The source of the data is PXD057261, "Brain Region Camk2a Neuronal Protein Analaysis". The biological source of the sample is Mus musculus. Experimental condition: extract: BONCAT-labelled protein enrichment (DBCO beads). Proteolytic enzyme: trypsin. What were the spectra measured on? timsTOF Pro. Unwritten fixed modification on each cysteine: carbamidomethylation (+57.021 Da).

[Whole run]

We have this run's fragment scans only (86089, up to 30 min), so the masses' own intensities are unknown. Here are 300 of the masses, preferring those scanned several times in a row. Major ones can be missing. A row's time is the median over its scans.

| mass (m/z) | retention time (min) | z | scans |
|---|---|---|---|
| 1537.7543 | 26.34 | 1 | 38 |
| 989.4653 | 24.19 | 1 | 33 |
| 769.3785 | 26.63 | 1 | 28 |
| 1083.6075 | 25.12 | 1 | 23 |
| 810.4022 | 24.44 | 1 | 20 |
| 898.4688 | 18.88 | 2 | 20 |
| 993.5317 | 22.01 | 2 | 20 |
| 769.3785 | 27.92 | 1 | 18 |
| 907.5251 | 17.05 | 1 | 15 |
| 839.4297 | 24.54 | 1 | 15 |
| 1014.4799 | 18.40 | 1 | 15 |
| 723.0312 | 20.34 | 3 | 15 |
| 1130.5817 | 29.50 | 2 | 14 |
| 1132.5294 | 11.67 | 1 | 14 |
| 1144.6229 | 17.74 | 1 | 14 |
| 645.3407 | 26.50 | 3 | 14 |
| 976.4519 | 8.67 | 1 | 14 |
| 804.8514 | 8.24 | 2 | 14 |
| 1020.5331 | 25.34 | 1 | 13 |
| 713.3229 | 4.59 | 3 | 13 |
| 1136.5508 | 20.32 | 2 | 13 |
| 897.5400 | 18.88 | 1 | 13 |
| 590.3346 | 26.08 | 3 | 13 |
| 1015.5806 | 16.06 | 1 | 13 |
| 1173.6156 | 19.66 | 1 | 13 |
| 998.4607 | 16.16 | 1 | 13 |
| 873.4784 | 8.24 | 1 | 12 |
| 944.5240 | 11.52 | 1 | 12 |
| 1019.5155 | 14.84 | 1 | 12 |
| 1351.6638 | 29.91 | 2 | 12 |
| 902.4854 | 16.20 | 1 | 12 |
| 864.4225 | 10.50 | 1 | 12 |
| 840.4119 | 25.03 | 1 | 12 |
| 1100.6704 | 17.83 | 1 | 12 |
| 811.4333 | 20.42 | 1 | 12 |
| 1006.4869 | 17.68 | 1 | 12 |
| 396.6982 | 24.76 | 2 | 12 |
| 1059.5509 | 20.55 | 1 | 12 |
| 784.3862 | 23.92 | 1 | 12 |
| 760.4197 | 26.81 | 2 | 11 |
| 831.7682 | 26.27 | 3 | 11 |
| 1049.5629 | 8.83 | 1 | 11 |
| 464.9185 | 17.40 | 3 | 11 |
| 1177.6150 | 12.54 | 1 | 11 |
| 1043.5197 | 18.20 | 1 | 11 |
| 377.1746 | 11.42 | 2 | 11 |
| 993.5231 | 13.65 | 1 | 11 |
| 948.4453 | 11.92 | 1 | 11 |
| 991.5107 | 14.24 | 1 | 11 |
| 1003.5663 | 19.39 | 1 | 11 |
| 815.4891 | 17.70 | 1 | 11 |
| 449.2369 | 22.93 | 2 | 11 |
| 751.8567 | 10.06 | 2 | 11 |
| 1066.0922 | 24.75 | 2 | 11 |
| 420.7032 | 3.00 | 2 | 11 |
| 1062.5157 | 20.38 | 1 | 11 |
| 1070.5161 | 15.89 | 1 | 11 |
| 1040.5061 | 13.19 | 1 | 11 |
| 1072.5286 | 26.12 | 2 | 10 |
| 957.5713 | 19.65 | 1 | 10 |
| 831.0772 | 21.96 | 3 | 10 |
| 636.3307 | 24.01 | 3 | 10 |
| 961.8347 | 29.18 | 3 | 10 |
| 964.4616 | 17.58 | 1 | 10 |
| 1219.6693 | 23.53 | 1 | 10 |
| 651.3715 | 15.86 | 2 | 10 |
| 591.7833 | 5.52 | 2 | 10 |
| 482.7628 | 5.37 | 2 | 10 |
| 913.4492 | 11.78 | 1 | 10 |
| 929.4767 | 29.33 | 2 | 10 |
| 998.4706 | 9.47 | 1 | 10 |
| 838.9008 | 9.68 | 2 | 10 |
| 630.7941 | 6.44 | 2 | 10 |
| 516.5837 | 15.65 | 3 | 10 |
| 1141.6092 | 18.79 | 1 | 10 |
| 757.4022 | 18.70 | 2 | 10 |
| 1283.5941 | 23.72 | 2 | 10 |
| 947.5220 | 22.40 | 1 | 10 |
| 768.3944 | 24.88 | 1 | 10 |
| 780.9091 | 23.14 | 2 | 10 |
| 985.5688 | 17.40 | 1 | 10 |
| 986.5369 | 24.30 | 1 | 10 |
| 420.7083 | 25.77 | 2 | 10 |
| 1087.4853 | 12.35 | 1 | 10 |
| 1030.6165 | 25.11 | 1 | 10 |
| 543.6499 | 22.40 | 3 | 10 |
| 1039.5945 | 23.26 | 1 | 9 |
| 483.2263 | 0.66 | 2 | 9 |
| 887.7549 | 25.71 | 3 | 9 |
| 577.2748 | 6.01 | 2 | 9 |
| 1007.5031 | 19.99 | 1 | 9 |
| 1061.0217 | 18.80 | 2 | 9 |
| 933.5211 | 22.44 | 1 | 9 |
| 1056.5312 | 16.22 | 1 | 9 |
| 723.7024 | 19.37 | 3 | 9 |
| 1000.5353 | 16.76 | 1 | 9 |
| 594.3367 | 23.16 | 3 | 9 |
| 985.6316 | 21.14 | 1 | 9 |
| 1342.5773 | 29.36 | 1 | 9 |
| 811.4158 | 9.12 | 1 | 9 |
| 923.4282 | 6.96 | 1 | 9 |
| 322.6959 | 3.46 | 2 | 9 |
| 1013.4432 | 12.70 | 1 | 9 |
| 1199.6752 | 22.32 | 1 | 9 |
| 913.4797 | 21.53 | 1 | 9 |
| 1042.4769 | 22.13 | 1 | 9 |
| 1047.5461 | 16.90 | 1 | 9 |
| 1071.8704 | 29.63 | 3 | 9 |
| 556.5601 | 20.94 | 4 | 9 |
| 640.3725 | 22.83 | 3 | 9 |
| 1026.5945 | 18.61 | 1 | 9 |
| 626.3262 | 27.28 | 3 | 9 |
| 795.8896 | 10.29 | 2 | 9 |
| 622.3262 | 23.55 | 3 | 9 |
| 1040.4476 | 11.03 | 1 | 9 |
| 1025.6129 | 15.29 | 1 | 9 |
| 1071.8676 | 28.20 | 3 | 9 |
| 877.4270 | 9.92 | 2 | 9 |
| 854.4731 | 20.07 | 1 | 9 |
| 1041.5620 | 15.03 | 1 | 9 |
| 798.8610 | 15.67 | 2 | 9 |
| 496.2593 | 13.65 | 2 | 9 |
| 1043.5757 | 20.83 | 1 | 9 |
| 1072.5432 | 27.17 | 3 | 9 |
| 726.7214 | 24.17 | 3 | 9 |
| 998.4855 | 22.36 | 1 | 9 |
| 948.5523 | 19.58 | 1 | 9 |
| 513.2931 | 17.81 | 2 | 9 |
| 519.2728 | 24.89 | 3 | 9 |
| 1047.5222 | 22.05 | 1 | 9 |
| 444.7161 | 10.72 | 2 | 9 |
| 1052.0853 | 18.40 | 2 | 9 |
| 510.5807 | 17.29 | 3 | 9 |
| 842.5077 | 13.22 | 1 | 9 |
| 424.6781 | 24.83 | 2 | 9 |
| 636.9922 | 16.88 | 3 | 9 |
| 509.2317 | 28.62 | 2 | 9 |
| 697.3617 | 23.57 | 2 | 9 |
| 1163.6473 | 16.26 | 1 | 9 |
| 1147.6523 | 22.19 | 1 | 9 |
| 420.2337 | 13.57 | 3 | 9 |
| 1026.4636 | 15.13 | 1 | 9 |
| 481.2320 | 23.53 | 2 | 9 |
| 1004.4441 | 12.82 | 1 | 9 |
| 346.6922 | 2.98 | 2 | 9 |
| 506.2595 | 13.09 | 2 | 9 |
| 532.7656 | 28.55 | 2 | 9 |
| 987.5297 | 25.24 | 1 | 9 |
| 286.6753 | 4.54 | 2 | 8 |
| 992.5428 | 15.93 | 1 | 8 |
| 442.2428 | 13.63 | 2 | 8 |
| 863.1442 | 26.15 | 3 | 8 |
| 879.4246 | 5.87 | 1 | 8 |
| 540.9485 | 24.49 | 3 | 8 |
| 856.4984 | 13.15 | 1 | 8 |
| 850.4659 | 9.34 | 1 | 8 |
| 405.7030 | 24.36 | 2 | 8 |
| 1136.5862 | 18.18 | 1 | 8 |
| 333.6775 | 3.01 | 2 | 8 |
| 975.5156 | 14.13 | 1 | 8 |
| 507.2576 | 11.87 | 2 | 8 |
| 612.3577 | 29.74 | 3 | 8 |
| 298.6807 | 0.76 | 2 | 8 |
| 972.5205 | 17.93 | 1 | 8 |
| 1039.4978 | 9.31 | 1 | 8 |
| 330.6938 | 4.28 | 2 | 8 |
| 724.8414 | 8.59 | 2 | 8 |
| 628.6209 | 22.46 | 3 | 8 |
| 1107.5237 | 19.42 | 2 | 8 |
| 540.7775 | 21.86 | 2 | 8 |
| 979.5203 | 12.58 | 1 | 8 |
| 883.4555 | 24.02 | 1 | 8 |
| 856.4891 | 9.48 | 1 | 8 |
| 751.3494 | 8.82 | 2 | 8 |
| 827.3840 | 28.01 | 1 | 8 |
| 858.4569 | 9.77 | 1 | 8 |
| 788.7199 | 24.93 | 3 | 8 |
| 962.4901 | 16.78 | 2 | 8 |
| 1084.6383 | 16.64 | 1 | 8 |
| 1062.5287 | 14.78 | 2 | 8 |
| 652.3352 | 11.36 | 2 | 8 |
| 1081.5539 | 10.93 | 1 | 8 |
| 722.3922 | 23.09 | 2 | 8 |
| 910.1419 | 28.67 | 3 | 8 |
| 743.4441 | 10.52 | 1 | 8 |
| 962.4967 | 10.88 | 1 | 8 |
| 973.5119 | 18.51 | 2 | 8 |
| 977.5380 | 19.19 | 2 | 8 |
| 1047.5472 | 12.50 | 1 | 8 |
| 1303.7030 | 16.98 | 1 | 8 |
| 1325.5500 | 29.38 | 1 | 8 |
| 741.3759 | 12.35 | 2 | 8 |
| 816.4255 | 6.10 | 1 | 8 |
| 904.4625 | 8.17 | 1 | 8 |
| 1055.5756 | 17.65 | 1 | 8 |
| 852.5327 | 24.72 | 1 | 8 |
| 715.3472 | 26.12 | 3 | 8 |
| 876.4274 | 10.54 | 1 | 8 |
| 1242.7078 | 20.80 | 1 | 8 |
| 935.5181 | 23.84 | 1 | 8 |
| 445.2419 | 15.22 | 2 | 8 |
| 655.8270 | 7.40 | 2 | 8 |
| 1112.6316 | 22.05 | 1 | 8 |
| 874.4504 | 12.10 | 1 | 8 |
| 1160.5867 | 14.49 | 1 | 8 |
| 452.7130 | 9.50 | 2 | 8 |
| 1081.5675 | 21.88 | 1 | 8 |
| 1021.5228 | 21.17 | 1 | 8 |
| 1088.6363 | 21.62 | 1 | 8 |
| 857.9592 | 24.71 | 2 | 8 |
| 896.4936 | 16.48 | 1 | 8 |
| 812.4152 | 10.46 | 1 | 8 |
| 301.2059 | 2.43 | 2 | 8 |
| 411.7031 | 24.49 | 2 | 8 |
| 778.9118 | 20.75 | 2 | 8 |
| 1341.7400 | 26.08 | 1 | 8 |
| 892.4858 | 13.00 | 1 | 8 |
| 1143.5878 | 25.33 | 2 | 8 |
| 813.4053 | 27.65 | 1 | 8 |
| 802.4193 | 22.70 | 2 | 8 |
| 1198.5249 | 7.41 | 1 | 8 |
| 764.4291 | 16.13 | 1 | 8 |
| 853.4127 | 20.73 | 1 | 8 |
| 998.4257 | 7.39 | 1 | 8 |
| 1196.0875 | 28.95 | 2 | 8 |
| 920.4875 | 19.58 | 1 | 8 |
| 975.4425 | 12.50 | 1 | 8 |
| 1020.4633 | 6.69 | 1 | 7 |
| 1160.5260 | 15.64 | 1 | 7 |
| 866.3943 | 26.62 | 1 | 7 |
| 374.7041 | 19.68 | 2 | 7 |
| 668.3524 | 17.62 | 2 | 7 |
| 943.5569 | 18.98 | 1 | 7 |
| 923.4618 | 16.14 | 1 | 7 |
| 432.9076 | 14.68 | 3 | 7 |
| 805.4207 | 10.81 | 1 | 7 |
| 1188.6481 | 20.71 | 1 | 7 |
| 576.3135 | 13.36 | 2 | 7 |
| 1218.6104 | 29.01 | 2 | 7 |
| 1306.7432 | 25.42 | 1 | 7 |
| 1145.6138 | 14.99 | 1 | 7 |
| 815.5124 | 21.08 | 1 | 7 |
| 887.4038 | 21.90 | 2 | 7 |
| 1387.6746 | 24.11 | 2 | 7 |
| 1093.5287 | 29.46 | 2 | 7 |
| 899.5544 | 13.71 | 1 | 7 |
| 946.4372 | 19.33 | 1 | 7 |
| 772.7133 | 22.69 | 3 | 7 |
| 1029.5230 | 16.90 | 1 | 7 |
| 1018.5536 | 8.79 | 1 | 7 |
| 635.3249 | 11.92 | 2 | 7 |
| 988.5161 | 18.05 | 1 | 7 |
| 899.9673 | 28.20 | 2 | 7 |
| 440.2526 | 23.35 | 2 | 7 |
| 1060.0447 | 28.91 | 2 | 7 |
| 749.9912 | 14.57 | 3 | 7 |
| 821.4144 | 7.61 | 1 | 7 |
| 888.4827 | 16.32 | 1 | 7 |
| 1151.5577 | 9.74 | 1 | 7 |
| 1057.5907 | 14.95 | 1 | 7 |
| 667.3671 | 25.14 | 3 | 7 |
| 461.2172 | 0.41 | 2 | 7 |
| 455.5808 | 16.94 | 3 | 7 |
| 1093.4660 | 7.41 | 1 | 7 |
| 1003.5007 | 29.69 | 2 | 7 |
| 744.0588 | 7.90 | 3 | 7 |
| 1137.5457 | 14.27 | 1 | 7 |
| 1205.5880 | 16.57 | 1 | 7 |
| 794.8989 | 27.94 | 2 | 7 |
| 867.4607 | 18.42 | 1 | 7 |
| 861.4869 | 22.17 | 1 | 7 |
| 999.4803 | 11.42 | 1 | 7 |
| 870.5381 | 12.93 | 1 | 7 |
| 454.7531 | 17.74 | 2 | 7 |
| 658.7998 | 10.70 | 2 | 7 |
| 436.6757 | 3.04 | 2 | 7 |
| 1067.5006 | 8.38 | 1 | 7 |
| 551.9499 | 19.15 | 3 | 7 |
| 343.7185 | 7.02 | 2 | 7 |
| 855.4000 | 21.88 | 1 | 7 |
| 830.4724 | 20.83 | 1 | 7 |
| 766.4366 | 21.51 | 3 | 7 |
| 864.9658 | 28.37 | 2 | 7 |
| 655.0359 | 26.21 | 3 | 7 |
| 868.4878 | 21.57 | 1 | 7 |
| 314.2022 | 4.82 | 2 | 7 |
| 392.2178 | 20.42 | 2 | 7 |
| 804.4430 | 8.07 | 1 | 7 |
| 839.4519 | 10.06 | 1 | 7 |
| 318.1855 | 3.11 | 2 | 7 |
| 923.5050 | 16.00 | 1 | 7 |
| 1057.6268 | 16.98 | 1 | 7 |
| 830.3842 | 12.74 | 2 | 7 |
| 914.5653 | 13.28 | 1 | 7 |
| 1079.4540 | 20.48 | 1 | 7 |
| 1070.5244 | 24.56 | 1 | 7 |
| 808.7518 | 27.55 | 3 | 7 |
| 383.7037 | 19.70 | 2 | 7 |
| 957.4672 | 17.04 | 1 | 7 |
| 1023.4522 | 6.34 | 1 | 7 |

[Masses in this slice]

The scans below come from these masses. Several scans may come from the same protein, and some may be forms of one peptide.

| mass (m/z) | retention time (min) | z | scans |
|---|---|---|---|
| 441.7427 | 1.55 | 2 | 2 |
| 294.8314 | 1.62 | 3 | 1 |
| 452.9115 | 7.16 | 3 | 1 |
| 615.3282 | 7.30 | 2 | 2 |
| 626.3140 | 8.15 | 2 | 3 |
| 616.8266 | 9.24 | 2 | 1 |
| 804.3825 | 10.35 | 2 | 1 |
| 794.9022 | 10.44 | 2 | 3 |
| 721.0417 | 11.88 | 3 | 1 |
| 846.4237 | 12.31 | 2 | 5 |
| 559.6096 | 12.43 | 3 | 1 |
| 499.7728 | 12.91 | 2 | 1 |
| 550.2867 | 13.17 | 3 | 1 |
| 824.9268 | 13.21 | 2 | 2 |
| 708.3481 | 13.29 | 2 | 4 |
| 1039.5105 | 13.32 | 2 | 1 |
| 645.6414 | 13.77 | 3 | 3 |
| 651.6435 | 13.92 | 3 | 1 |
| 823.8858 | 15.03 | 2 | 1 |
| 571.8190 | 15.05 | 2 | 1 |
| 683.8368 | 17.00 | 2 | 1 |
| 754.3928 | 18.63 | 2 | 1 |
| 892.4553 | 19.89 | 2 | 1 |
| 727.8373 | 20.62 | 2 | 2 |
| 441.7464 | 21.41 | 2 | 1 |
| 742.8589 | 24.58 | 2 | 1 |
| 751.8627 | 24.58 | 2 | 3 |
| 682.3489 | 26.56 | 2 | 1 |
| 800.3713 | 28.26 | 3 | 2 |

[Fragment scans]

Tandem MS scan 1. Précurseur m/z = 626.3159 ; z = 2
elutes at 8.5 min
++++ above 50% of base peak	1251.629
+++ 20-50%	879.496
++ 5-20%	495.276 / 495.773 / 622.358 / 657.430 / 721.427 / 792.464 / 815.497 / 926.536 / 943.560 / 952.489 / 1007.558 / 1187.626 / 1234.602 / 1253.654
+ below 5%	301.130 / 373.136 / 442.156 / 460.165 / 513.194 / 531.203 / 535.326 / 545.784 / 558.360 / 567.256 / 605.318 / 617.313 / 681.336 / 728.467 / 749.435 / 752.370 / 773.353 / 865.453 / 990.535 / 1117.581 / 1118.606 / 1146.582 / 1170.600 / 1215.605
What each peak is: b3 (373.136), b4-H2O (442.156), b4 (460.165), y9-H2O++ (495.276), y9-NH3++ (495.773), b5-H2O (513.194), b5 (531.203), y4 (535.326), y5-CH4SO (558.360), p-H2O++ (617.313), y5 (622.358), y6-CH4SO (657.430), y6 (721.427), y7-CH4SO (728.467), y7 (792.464), y8-CH4SO (815.497), y8 (879.496), y9-CH4SO (943.560), y9-NH3 (990.535), y9 (1007.558), p (1251.629)
Potential peptides:
1. DEQSAVSM(ox)LKK: very high, 99%
Protein: Spectrin beta chain, non-erythrocytic 1 (Sptbn1, Q62261)

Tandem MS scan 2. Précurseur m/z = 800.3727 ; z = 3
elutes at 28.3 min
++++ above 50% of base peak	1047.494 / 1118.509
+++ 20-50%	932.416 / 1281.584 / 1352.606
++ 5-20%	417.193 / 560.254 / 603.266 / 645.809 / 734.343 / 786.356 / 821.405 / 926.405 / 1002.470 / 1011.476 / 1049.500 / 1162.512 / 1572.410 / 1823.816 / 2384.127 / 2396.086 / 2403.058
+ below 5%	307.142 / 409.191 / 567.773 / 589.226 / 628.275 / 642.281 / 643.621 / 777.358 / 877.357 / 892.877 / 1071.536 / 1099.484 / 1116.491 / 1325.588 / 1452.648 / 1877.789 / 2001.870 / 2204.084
What each peak is: y2 (307.142), y3-H2O (417.193), b5 (589.226), y11++ (734.343), y6 (821.405), b15++ (926.405), b8 (932.416), y8 (1047.494), b9 (1118.509), y10 (1281.584), b11 (1352.606)
Potential peptides:
1. DDRDSPVFWYAPECLIQCK: high, 90%
Protein: Tyrosine-protein kinase (Jak1, Q3URU8)

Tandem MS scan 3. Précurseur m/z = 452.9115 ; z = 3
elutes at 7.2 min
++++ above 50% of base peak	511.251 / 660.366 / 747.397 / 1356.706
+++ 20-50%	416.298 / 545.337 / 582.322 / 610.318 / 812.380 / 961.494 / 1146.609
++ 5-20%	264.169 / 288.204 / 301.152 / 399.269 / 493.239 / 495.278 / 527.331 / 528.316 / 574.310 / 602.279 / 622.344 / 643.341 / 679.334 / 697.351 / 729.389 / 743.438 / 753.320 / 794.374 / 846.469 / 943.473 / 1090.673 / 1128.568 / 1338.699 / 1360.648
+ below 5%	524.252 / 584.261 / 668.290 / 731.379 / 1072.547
What each peak is: y4-H2O++ (264.169), y2 (288.204), int GKD (301.152), y3-NH3 (399.269), y3 (416.298), b5-H2O (493.239), b5 (511.251), y4-H2O (527.331), y4-NH3 (528.316), y4 (545.337), a6 (582.322), b6 (610.318), y5-NH3 (643.341), y5 (660.366), b7-H2O (679.334), b7 (697.351), y6-H2O (729.389), y6 (747.397), b8-H2O (794.374), b8 (812.380), y7 (846.469), y8 (961.494), y10 (1146.609), p (1356.706)
Potential peptides:
1. (pyro)-EVGKDVSDEKLR: moderate, 75%
Protein: Citrate synthase, mitochondrial (Cs, Q9CZU6), if the peptide is right

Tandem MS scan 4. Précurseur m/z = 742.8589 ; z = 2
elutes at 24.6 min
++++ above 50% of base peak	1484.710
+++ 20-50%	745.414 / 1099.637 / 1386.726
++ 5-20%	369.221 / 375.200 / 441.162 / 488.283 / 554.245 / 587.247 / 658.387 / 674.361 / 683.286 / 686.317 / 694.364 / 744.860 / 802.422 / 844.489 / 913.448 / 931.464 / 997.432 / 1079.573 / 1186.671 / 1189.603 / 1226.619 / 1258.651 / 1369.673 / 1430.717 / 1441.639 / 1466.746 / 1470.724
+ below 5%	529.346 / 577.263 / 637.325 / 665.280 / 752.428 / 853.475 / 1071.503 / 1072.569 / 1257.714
What each peak is: y3 (375.200), b4 (441.162), y4 (488.283), b5 (554.245), b6-H2O (665.280), y5 (674.361), b6 (683.286), y6 (802.422), y7-H2O (913.448), y7 (931.464), b8 (997.432), p (1484.710)
Potential peptides:
1. EVDD(-h2o)LEQWIAER: very low, 35%
2. EVD(-h2o)DLEQWIAER: very low, 35%
3. E(-h2o)VDDLEQWIAER: very low, 15%
The doubt is over which residue is modified.
Protein: Spectrin beta chain, non-erythrocytic 1 (Sptbn1, Q62261)

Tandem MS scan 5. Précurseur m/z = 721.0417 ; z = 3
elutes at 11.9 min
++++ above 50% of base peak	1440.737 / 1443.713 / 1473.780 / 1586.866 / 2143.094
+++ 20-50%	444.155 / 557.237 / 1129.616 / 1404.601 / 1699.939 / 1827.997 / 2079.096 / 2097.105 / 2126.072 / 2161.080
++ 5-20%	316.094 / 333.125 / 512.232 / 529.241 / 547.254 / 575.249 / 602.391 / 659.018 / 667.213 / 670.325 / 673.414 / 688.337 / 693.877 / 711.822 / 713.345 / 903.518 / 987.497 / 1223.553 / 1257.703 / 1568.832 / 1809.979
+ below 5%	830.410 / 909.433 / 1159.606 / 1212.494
What each peak is: b3-H2O (316.094), int GM(ox)Q (333.125), b4-H2O (444.155), a5 (547.254), b5-H2O (557.237), b5 (575.249), y5 (602.391), y17+++ (659.018), b6-H2O (670.325), y6 (673.414), b6 (688.337), y12++ (693.877), y8 (903.518), y10 (1129.616), y11 (1257.703), y13 (1473.780), y14-H2O (1568.832), y14 (1586.866), y15 (1699.939), y16-H2O (1809.979), y16 (1827.997)
Potential peptides:
1. EGM(ox)QLISEKPETEAVVKEK: very high, 99%
Protein: Spectrin beta chain, non-erythrocytic 1 (Sptbn1, Q62261)

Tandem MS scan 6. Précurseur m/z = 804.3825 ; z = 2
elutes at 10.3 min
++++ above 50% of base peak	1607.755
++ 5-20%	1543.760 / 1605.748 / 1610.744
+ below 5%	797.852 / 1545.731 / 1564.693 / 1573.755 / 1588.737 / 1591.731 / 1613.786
What each peak is: p (1607.755)
Potential peptides:
1. AAM(ox)RETWLSENQR: low, 60%
Protein: Spectrin beta chain, non-erythrocytic 1 (Sptbn1, Q62261), if the peptide is right

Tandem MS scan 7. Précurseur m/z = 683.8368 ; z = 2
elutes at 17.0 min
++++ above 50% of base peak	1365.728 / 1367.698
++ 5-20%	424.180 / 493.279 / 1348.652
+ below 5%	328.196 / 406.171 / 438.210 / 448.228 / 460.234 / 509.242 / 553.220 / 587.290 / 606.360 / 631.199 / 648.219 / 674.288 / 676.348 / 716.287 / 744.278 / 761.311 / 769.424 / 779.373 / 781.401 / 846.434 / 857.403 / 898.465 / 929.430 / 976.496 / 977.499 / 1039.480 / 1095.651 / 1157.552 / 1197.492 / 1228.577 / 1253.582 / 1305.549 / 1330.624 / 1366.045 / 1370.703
What each peak is: y3-H2O (328.196), y4 (493.279), y5 (606.360), b7-NH3 (744.278), b7 (761.311), y6 (769.424), y7 (898.465), y11 (1253.582)
Potential peptides:
1. LSD(-h2o)GNEYLFQAK: very low, 25%
2. LS(-h2o)DGNEYLFQAK: very low, 15%
The doubt is over which residue is modified.
Protein: Spectrin beta chain, non-erythrocytic 1 (Sptbn1, Q62261), if the peptide is right

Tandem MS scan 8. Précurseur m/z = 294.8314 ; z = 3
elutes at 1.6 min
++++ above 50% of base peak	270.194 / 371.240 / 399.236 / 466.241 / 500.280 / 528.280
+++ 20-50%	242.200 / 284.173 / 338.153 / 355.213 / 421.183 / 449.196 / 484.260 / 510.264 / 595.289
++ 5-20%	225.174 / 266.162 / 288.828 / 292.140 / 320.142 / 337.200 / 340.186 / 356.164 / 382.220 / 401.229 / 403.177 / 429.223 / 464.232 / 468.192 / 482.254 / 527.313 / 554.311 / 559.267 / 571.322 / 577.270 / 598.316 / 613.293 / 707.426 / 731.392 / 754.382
What each peak is: a2 (242.200), y2-H2O (266.162), b2 (270.194), y2 (284.173), p-H2O+++ (288.828), y3-H2O (337.200), y3 (355.213), a3 (371.240), b3 (399.236), y4-H2O (466.241), y4 (484.260), b4-H2O (510.264), b4 (528.280), y5-H2O (595.289), y5 (613.293)
Potential peptides:
1. RLEEAHK: high, 90%
Protein: Spectrin beta chain, non-erythrocytic 1 (Sptbn1, Q62261)

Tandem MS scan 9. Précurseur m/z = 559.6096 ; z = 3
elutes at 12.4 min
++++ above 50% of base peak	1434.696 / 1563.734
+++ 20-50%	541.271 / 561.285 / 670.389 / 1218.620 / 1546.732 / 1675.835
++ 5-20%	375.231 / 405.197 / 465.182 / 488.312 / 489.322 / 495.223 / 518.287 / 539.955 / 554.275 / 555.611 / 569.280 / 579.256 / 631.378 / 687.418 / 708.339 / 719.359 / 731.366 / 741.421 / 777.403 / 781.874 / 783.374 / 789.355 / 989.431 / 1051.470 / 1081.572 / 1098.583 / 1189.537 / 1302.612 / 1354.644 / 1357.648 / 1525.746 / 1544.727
What each peak is: no ion series assigned
Potential peptides: not identified

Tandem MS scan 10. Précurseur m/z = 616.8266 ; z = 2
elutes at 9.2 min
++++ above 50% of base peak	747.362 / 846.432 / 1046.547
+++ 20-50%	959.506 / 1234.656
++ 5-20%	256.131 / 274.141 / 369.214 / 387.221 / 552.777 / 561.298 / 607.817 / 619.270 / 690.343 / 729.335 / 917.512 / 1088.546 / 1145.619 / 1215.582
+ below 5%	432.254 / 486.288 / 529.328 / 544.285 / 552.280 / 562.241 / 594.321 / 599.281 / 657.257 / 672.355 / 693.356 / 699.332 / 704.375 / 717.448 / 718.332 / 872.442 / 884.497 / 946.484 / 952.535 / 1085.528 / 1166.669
What each peak is: b3-H2O (256.131), b3 (274.141), b4-H2O (369.214), b4 (387.221), y3 (432.254), b5 (486.288), y4 (561.298), p-H2O++ (607.817), b7 (672.355), y5 (690.343), y6 (747.362), y7 (846.432), y8 (959.506), y9 (1046.547), y10 (1145.619)
Potential peptides:
1. SVSLVGEEERK: very high, 99%
Protein: Probable ATP-dependent RNA helicase DDX27 (Ddx27, Q921N6)

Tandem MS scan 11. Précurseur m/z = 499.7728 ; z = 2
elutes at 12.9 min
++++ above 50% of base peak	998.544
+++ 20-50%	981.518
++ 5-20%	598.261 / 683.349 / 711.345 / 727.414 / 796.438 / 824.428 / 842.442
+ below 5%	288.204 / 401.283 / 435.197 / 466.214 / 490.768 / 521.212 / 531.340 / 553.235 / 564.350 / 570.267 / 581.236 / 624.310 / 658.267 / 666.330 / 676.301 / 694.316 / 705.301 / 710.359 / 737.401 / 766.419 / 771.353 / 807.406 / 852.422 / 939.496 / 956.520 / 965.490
What each peak is: y2 (288.204), y3 (401.283), b3 (435.197), p-H2O++ (490.768), y4 (564.350), a4 (570.267), b4-NH3 (581.236), b4 (598.261), a5 (683.349), b5-NH3 (694.316), b5 (711.345), y5 (727.414), a6 (796.438), b6-NH3 (807.406), b6 (824.428), y6 (842.442), p (998.544)
Potential peptides:
1. RDYYLIR: very high, 99%
Protein: Vam6/Vps39-like protein (Vps39, Q8R5L3)

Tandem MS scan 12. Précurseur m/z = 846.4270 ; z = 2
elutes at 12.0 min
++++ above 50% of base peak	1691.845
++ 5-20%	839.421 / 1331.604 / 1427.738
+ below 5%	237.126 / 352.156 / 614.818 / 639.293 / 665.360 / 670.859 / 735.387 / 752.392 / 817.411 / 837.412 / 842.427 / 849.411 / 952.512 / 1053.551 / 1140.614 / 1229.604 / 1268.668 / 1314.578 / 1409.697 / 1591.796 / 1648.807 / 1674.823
What each peak is: a2 (237.126), b3 (352.156), b6 (639.293), y6 (665.360), y13++ (670.859), y7 (752.392), p-H2O++ (837.412), y8 (839.421), y9 (952.512), y10 (1053.551), y14-H2O (1409.697), y14 (1427.738), p (1691.845)
Potential peptides:
1. TYSLSSTLSSSSSTRK: high, 90%
Protein: Cyclin-T1 (Ccnt1, Q9QWV9)

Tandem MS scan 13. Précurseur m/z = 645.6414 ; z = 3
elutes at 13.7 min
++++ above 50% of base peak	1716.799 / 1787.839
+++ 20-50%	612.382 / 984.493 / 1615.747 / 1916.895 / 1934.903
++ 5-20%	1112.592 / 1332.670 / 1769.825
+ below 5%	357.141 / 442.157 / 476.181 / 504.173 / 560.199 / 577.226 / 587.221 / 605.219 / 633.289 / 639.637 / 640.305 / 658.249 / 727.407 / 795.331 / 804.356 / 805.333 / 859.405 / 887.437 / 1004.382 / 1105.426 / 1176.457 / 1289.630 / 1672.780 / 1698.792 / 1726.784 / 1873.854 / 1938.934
What each peak is: y5 (612.382), p-H2O+++ (639.637), y6 (727.407), y7 (887.437), y8 (984.493), y9 (1112.592), y11 (1332.670), y14 (1615.747), y15-H2O (1698.792), y15 (1716.799), y16-H2O (1769.825), y16 (1787.839), p (1934.903)
Potential peptides:
1. FATD(-h2o)GEGYKPCDPQVIR: low, 45%
2. FAT(-h2o)DGEGYKPCDPQVIR: very low, 20%
3. FATDGE(-h2o)GYKPCDPQVIR: very low, 15%
The doubt is over which residue is modified.
Protein: Spectrin beta chain, non-erythrocytic 1 (Sptbn1, Q62261)

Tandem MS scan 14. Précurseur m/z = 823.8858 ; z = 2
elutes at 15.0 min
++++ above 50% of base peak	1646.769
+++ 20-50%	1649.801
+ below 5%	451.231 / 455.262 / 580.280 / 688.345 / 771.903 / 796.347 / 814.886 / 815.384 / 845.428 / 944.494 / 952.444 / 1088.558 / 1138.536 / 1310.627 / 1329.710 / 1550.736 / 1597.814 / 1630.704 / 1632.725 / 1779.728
What each peak is: b4 (451.231), b5 (580.280), b7 (796.347), p-H2O++ (814.886), p-NH3++ (815.384), p (1646.769)
Potential peptides:
1. HEAIETDIAAYEER: low, 60%
Protein: Spectrin beta chain, non-erythrocytic 1 (Sptbn1, Q62261), if the peptide is right

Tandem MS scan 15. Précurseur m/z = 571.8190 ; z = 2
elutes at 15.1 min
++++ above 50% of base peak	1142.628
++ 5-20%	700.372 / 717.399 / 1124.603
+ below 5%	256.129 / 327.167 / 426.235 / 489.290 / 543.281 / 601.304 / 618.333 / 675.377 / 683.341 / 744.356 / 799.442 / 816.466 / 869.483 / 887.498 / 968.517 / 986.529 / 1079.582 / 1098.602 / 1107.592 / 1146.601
What each peak is: b2 (256.129), b3 (327.167), b4 (426.235), y4 (489.290), y5-NH3 (601.304), y5 (618.333), y6-NH3 (700.372), y6 (717.399), y7-NH3 (799.442), y7 (816.466), y8 (887.498), b9 (968.517), p (1142.628)
Potential peptides:
1. (fo)-INAVVETGRR: high, 85%
Protein: Spectrin beta chain, non-erythrocytic 1 (Sptbn1, Q62261)

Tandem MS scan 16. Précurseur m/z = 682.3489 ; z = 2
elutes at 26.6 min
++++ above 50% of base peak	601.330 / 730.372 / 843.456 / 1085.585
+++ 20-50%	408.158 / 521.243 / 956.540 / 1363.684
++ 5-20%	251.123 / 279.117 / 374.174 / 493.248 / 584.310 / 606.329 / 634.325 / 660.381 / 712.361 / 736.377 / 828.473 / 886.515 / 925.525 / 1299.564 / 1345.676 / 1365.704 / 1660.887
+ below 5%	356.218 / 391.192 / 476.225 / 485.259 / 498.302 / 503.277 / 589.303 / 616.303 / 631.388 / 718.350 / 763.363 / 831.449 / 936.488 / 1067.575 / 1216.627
What each peak is: a2 (251.123), b2 (279.117), int ELL (356.218), int MEL (374.174), y3 (391.192), b3 (408.158), int ELLE (485.259), a4 (493.248), b4 (521.243), y5-NH3 (584.310), y5 (601.330), a5 (606.329), b5 (634.325), y6-H2O (712.361), y6 (730.372), b6 (763.363), y7 (843.456), y8 (956.540), y9-H2O (1067.575), y9 (1085.585), y10 (1216.627), p (1363.684)
Potential peptides:
1. FMELLEPLSER: very high, 99%
Protein: Spectrin beta chain, non-erythrocytic 1 (Sptbn1, Q62261)

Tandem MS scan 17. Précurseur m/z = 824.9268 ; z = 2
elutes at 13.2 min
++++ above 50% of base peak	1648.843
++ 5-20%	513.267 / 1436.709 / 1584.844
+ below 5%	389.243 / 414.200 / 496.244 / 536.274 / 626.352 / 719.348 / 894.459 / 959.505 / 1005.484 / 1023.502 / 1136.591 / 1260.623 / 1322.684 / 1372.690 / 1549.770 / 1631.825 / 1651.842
What each peak is: y3 (389.243), int LDNA (414.200), b5-NH3 (496.244), b5 (513.267), y4 (536.274), b6 (626.352), y7 (894.459), y8-CH4SO (959.505), y8-H2O (1005.484), y8 (1023.502), y9 (1136.591), b11 (1260.623), y12-CH4SO (1372.690), y12 (1436.709), y13 (1549.770), p (1648.843)
Potential peptides:
1. VLDNAIETEKM(ox)IEK: very high, 99%
Protein: Spectrin beta chain, non-erythrocytic 1 (Sptbn1, Q62261)

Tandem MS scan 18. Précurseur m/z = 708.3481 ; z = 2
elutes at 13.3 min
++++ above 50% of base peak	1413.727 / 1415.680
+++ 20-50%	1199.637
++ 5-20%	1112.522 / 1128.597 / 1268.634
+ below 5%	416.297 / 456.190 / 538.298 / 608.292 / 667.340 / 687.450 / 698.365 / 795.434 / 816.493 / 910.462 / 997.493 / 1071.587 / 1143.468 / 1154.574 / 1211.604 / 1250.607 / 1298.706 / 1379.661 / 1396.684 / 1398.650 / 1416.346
What each peak is: y4 (538.298), y5 (667.340), y6 (795.434), y7 (910.462), y8 (997.493), y9 (1112.522), y11-H2O (1250.607), p (1415.680)
Potential peptides:
1. FGVDSDKELSYR: high, 90%
Protein: Cyclin-T1 (Ccnt1, Q9QWV9)

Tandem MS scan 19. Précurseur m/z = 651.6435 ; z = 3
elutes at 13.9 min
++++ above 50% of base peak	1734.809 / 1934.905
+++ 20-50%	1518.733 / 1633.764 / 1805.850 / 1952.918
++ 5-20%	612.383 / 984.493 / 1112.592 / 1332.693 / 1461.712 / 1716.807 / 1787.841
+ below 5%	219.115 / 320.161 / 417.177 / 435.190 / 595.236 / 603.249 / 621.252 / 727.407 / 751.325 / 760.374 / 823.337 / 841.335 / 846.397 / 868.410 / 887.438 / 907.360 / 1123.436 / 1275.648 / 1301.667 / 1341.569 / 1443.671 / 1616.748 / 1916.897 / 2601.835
What each peak is: b2 (219.115), b3 (320.161), b4-H2O (417.177), b4 (435.190), b6-H2O (603.249), y5 (612.383), b6 (621.252), y6 (727.407), b8-H2O (823.337), b8 (841.335), y7 (887.438), y8 (984.493), y9 (1112.592), y10 (1275.648), y11 (1332.693), y12 (1461.712), y13 (1518.733), y14-NH3 (1616.748), y14 (1633.764), y15-H2O (1716.807), y15 (1734.809), y16-H2O (1787.841), y16 (1805.850), p (1952.918)
Potential peptides:
1. FATDGEGYKPCDPQVIR: very high, 99%
Protein: Spectrin beta chain, non-erythrocytic 1 (Sptbn1, Q62261)

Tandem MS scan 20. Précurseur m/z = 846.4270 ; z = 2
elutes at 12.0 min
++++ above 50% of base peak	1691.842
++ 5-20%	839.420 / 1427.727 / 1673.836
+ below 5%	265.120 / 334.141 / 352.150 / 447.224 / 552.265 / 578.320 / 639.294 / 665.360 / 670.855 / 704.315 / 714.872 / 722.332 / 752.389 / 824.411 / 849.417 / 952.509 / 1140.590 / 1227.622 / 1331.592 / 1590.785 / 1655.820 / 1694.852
Same precursor as scan 12 and at about the same time. Recurring here: scan 12's b3, b6, y6, y7, y8, y9, y13++ and y14.
What each peak is: b2 (265.120), b3-H2O (334.141), b3 (352.150), b4-H2O (447.224), b5 (552.265), y5 (578.320), b6 (639.294), y6 (665.360), y13++ (670.855), b7-H2O (722.332), y7 (752.389), y8 (839.420), y9 (952.509), y11 (1140.590), y12 (1227.622), y14 (1427.727), y15 (1590.785), p (1691.842)
Potential peptides:
1. TYSLSSTLSSSSSTRK: very high, 99%
Protein: Cyclin-T1 (Ccnt1, Q9QWV9)

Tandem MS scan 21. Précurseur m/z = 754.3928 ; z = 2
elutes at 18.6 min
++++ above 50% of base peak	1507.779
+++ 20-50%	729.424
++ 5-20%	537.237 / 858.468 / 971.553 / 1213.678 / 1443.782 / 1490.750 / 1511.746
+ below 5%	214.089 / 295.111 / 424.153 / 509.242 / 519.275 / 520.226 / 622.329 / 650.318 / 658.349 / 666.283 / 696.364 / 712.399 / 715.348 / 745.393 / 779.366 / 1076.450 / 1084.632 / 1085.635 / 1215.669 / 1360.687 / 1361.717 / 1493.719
What each peak is: b2 (295.111), b3 (424.153), a4 (509.242), b4 (537.237), a5 (622.329), b5 (650.318), y6-NH3 (712.399), y6 (729.424), p-H2O++ (745.393), b6 (779.366), y7 (858.468), y8 (971.553), y9 (1084.632), y9 iso1 (1085.635), y10 (1213.678), p (1507.779)
Potential peptides:
1. FM(ox)ELLEPLSERK: very high, 99%
Protein: Spectrin beta chain, non-erythrocytic 1 (Sptbn1, Q62261)

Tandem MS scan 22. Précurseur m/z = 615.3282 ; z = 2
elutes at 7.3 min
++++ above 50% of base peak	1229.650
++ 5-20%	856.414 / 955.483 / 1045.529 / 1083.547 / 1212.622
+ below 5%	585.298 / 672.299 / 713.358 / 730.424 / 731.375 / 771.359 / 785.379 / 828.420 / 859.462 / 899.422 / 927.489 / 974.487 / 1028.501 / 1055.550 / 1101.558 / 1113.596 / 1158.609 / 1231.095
What each peak is: y6 (730.424), b7 (785.379), a8 (828.420), b8 (856.414), y7 (859.462), a9 (927.489), b9 (955.483), y8 (974.487), y9-NH3 (1028.501), y9 (1045.529), a10 (1055.550), b10 (1083.547), y10 (1158.609), p (1229.650)
Potential peptides:
1. ALADEREAVQK: very high, 99%
Protein: Spectrin beta chain, non-erythrocytic 1 (Sptbn1, Q62261)

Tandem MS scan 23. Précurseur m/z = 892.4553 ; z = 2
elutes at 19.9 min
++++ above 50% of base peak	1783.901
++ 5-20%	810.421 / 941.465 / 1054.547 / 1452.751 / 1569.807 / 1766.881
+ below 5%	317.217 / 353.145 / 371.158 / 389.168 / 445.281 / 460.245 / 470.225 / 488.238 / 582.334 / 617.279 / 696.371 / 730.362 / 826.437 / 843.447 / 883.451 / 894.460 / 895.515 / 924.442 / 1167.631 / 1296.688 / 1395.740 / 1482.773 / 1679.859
What each peak is: y3 (317.217), b4-H2O (371.158), b4 (389.168), y4 (445.281), b5-H2O (470.225), b5 (488.238), y5 (582.334), b6 (617.279), y6 (696.371), b7 (730.362), y7 (810.421), y15-NH3++ (826.437), b8 (843.447), p-H2O++ (883.451), y8-NH3 (924.442), y8 (941.465), y9 (1054.547), y10 (1167.631), y11 (1296.688), y12 (1395.740), y13 (1482.773), y14 (1569.807), p (1783.901)
Potential peptides:
1. DVSSVELLMNNHQGIK: very high, 99%
Protein: Spectrin beta chain, non-erythrocytic 1 (Sptbn1, Q62261)

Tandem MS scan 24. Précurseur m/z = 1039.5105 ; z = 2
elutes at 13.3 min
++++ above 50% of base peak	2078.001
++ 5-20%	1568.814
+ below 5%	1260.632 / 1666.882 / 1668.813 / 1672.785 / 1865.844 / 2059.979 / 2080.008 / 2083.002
What each peak is: y17 (1865.844), p (2078.001)
Potential peptides:
1. IVSSNDVGHDEYSTQSLVK: low, 60%
Protein: Spectrin beta chain, non-erythrocytic 1 (Sptbn1, Q62261), if the peptide is right

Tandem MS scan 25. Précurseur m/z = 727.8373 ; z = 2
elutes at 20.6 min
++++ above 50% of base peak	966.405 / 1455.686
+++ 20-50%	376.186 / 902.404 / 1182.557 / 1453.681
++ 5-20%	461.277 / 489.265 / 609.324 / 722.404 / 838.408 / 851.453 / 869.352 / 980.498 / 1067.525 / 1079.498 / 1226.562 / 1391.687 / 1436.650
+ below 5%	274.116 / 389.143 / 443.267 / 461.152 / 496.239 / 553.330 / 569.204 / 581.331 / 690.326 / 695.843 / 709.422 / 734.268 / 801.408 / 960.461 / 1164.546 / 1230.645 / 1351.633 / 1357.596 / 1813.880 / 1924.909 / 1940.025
What each peak is: b3 (376.186), a4 (461.277), b4 (489.265), y6-CH4SO (690.326), p-CH4SO++ (695.843), y7 (869.352), y8-CH4SO (902.404), y8 (966.405), y9 (1079.498), y10 (1226.562)
Potential peptides:
1. LDFLPDM(ox)M(ox)VEGR: high, 90%
Protein: CUGBP, Elav-like family member 2 (Celf2, A0AAA9WVX7)
Looks chimeric with: SWDSEEILEGYK, charge 2, m/z 728.34; its peaks: y4 (496.239), y5 (609.324), b6 (734.268), y7 (851.453), y8 (980.498), y9 (1067.525), y10 (1182.557)

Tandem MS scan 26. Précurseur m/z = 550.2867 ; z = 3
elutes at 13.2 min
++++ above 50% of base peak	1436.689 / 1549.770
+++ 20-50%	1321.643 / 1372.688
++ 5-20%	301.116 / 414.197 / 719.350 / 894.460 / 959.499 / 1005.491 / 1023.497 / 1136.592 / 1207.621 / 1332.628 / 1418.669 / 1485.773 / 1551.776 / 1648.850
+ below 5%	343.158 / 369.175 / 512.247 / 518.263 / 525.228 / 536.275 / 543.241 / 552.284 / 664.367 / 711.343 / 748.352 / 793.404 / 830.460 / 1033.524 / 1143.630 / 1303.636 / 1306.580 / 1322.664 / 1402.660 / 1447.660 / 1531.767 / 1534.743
The same neutral mass as scan 17, in a different charge state and at about the same time. Shared peaks include that scan's y4, y7, y8, y9, y12 and y13.
What each peak is: int LDN (343.158), int LDNA (414.197), y8++ (512.247), y4-H2O (518.263), y4 (536.275), y5 (664.367), y6 (793.404), y7-CH4SO (830.460), y7 (894.460), y8-CH4SO (959.499), y8-H2O (1005.491), y8 (1023.497), y9 (1136.592), y10 (1207.621), y11-H2O (1303.636), y11 (1321.643), y12-CH4SO (1372.688), y12-H2O (1418.669), y12 (1436.689), y13-CH4SO (1485.773), y13-H2O (1531.767), y13 (1549.770), p (1648.850)
Potential peptides:
1. VLDNAIETEKM(ox)IEK: very high, 99%
Protein: Spectrin beta chain, non-erythrocytic 1 (Sptbn1, Q62261)

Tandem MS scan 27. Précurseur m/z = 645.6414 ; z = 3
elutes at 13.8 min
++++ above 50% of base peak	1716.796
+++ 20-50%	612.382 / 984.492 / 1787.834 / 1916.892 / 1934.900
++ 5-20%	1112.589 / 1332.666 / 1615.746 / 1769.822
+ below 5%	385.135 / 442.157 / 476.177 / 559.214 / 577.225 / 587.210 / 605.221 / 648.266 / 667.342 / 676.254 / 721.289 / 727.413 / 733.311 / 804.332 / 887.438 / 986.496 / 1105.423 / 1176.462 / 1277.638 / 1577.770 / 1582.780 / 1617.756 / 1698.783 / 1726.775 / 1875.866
What each peak is: int TD(-h2o)GE (385.135), y5 (612.382), y6 (727.413), y7 (887.438), y8 (984.492), y9 (1112.589), y11 (1332.666), y14 (1615.746), y15-H2O (1698.783), y15 (1716.796), y16-H2O (1769.822), y16 (1787.834), p (1934.900)
Potential peptides:
1. FATD(-h2o)GEGYKPCDPQVIR: low, 45%
2. FAT(-h2o)DGEGYKPCDPQVIR: very low, 20%
3. FATDGE(-h2o)GYKPCDPQVIR: very low, 15%
The doubt is over which residue is modified.
Protein: Spectrin beta chain, non-erythrocytic 1 (Sptbn1, Q62261)

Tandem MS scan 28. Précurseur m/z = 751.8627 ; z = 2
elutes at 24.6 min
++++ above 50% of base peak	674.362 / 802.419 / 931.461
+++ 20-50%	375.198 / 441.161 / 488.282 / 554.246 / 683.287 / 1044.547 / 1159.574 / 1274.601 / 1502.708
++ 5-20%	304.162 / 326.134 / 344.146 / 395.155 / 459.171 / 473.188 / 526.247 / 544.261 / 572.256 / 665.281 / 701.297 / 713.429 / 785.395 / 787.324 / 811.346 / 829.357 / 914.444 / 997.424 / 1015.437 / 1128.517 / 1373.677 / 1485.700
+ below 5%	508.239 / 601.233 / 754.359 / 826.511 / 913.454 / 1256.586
What each peak is: y2 (304.162), b3-H2O (326.134), b3 (344.146), y3 (375.198), b4-H2O (441.161), b4 (459.171), int DDLE (473.188), y4 (488.282), a5 (544.261), b5-H2O (554.246), b5 (572.256), y5 (674.362), b6-H2O (683.287), b6 (701.297), y6-NH3 (785.395), y6 (802.419), b7-H2O (811.346), b7 (829.357), y7-H2O (913.454), y7-NH3 (914.444), y7 (931.461), b8-H2O (997.424), b8 (1015.437), y8 (1044.547), b9 (1128.517), y9 (1159.574), y10-H2O (1256.586), y10 (1274.601), y11 (1373.677), p (1502.708)
Potential peptides:
1. EVDDLEQWIAER: very high, 99%
Protein: Spectrin beta chain, non-erythrocytic 1 (Sptbn1, Q62261)

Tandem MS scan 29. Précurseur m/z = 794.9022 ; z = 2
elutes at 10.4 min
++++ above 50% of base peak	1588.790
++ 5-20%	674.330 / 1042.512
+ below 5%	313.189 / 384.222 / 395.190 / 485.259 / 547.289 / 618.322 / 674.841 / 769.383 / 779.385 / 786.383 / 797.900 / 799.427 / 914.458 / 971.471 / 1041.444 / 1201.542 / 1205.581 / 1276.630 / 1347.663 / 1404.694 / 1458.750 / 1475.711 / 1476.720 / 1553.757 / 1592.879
What each peak is: b3 (313.189), b4 (384.222), b5 (547.289), b6 (618.322), y13++ (674.330), p-NH3++ (786.383), y7 (799.427), y8 (914.458), y9 (971.471), y10 (1042.512), b12 (1201.542), y11 (1205.581), y12 (1276.630), y13 (1347.663), y14 (1475.711), y14 iso1 (1476.720), p (1588.790)
Potential peptides:
1. LQAAYAGDKAD(-h2o)DIQK: low, 40%
2. LQAAYAGDKADD(-h2o)IQK: low, 40%
3. LQAAYAGD(-h2o)KADDIQK: very low, 10%
The doubt is over which residue is modified.
Protein: Spectrin beta chain, non-erythrocytic 1 (Sptbn1, Q62261)

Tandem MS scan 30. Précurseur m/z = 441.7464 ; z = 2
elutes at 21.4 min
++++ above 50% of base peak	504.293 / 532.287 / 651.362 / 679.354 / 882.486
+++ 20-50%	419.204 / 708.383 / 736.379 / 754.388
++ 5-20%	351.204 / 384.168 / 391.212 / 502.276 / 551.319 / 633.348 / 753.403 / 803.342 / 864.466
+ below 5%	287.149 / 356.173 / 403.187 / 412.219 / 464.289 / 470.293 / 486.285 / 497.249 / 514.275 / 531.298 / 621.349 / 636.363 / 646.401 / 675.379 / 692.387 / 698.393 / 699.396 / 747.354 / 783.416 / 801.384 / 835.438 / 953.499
What each peak is: y3 (351.204), a3 (391.212), b3 (419.204), y4 (464.289), a4 (504.293), b4-H2O (514.275), b4 (532.287), y5 (551.319), a5 (651.362), b5 (679.354), y6 (698.393), a6 (708.383), b6 (736.379), p (882.486)
Potential peptides:
1. (fo)-RFSLFGK: moderate, 80%
Protein: Spectrin beta chain, non-erythrocytic 1 (Sptbn1, Q62261) (or a close relative), if the peptide is right

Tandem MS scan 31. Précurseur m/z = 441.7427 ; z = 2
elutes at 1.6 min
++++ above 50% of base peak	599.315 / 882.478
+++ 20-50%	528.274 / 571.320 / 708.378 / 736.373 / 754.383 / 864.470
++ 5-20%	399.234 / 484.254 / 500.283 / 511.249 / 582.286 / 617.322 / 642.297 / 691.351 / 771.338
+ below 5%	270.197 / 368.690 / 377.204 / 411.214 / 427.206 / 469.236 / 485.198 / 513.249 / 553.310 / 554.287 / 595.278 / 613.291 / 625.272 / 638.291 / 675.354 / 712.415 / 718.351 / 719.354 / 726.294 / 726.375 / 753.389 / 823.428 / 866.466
Same neutral mass as scan 8, in a different charge state and at about the same time. Shared peaks include that scan's b2, b3, b4, y4 and y5.
What each peak is: b2 (270.197), b6++ (368.690), b3 (399.234), y4 (484.254), a4 (500.283), b4-NH3 (511.249), b4 (528.274), a5 (571.320), b5-NH3 (582.286), y5-H2O (595.278), b5 (599.315), y5 (613.291), y6-H2O (708.378), b6-H2O (718.351), b6-NH3 (719.354), y6 (726.375), b6 (736.373), p (882.478)
Potential peptides:
1. RLEEAHK: very high, 99%
Protein: Spectrin beta chain, non-erythrocytic 1 (Sptbn1, Q62261)

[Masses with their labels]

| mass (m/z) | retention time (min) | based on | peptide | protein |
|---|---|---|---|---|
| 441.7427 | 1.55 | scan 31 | RLEEAHK | Sptbn1 |
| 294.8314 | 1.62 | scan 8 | RLEEAHK | Sptbn1 |
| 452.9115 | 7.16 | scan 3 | (pyro)-EVGKDVSDEKLR (uncertain) | Cs, if the peptide is right |
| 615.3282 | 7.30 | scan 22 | ALADEREAVQK | Sptbn1 |
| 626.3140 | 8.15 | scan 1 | DEQSAVSM(ox)LKK | Sptbn1 |
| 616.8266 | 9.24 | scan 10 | SVSLVGEEERK | Ddx27 |
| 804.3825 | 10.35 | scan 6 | AAM(ox)RETWLSENQR (uncertain) | Sptbn1, if the peptide is right |
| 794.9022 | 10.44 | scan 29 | LQAAYAGDKAD(-h2o)DIQK (site uncertain) | Sptbn1 |
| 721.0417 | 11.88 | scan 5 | EGM(ox)QLISEKPETEAVVKEK | Sptbn1 |
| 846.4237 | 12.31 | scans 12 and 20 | TYSLSSTLSSSSSTRK | Ccnt1 |
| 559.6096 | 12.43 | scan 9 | unlabelled | - |
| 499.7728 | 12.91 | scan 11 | RDYYLIR | Vps39 |
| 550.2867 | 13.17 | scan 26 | VLDNAIETEKM(ox)IEK | Sptbn1 |
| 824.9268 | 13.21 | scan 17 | VLDNAIETEKM(ox)IEK | Sptbn1 |
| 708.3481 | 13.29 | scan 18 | FGVDSDKELSYR | Ccnt1 |
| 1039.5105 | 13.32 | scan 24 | IVSSNDVGHDEYSTQSLVK (uncertain) | Sptbn1, if the peptide is right |
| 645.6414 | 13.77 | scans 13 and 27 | FATD(-h2o)GEGYKPCDPQVIR (site uncertain) | Sptbn1 |
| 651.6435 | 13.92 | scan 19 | FATDGEGYKPCDPQVIR | Sptbn1 |
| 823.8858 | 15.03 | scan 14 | HEAIETDIAAYEER (uncertain) | Sptbn1, if the peptide is right |
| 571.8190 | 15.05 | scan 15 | (fo)-INAVVETGRR | Sptbn1 |
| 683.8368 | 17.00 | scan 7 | LSD(-h2o)GNEYLFQAK (only a guess) | Sptbn1, if the peptide is right |
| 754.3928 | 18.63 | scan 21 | FM(ox)ELLEPLSERK | Sptbn1 |
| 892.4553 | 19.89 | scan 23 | DVSSVELLMNNHQGIK | Sptbn1 |
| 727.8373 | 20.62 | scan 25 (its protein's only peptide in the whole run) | LDFLPDM(ox)M(ox)VEGR | Celf2 (rests on one peptide) |
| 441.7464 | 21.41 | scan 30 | (fo)-RFSLFGK (uncertain) | Sptbn1 (or a close relative), if the peptide is right |
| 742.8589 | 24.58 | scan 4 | EVDD(-h2o)LEQWIAER (site uncertain) | Sptbn1 |
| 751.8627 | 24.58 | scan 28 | EVDDLEQWIAER | Sptbn1 |
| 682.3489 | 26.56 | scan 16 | FMELLEPLSER | Sptbn1 |
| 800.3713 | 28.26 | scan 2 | DDRDSPVFWYAPECLIQCK | Jak1 |

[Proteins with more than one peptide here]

- Scans 1, 4, 5, 8, 13, 15, 16, 17, 19, 21, 22, 23, 26, 27, 28, 29 and 31: 12 peptides of Spectrin beta chain, non-erythrocytic 1 (Sptbn1, Q62261). These scans cover residues 47-57, 293-306, 594-610, 1225-1234, 1336-1354, 1467-1478, 1587-1593, 1623-1633, 1706-1717, 1870-1884 and 1942-1957 of its 2363 residues. Scans 6, 7, 14, 24 and 30 may belong here too.
- Scans 12, 18 and 20: 2 peptides of Cyclin-T1 (Ccnt1, Q9QWV9). These scans cover residues 27-38 and 557-572 of its 724 residues.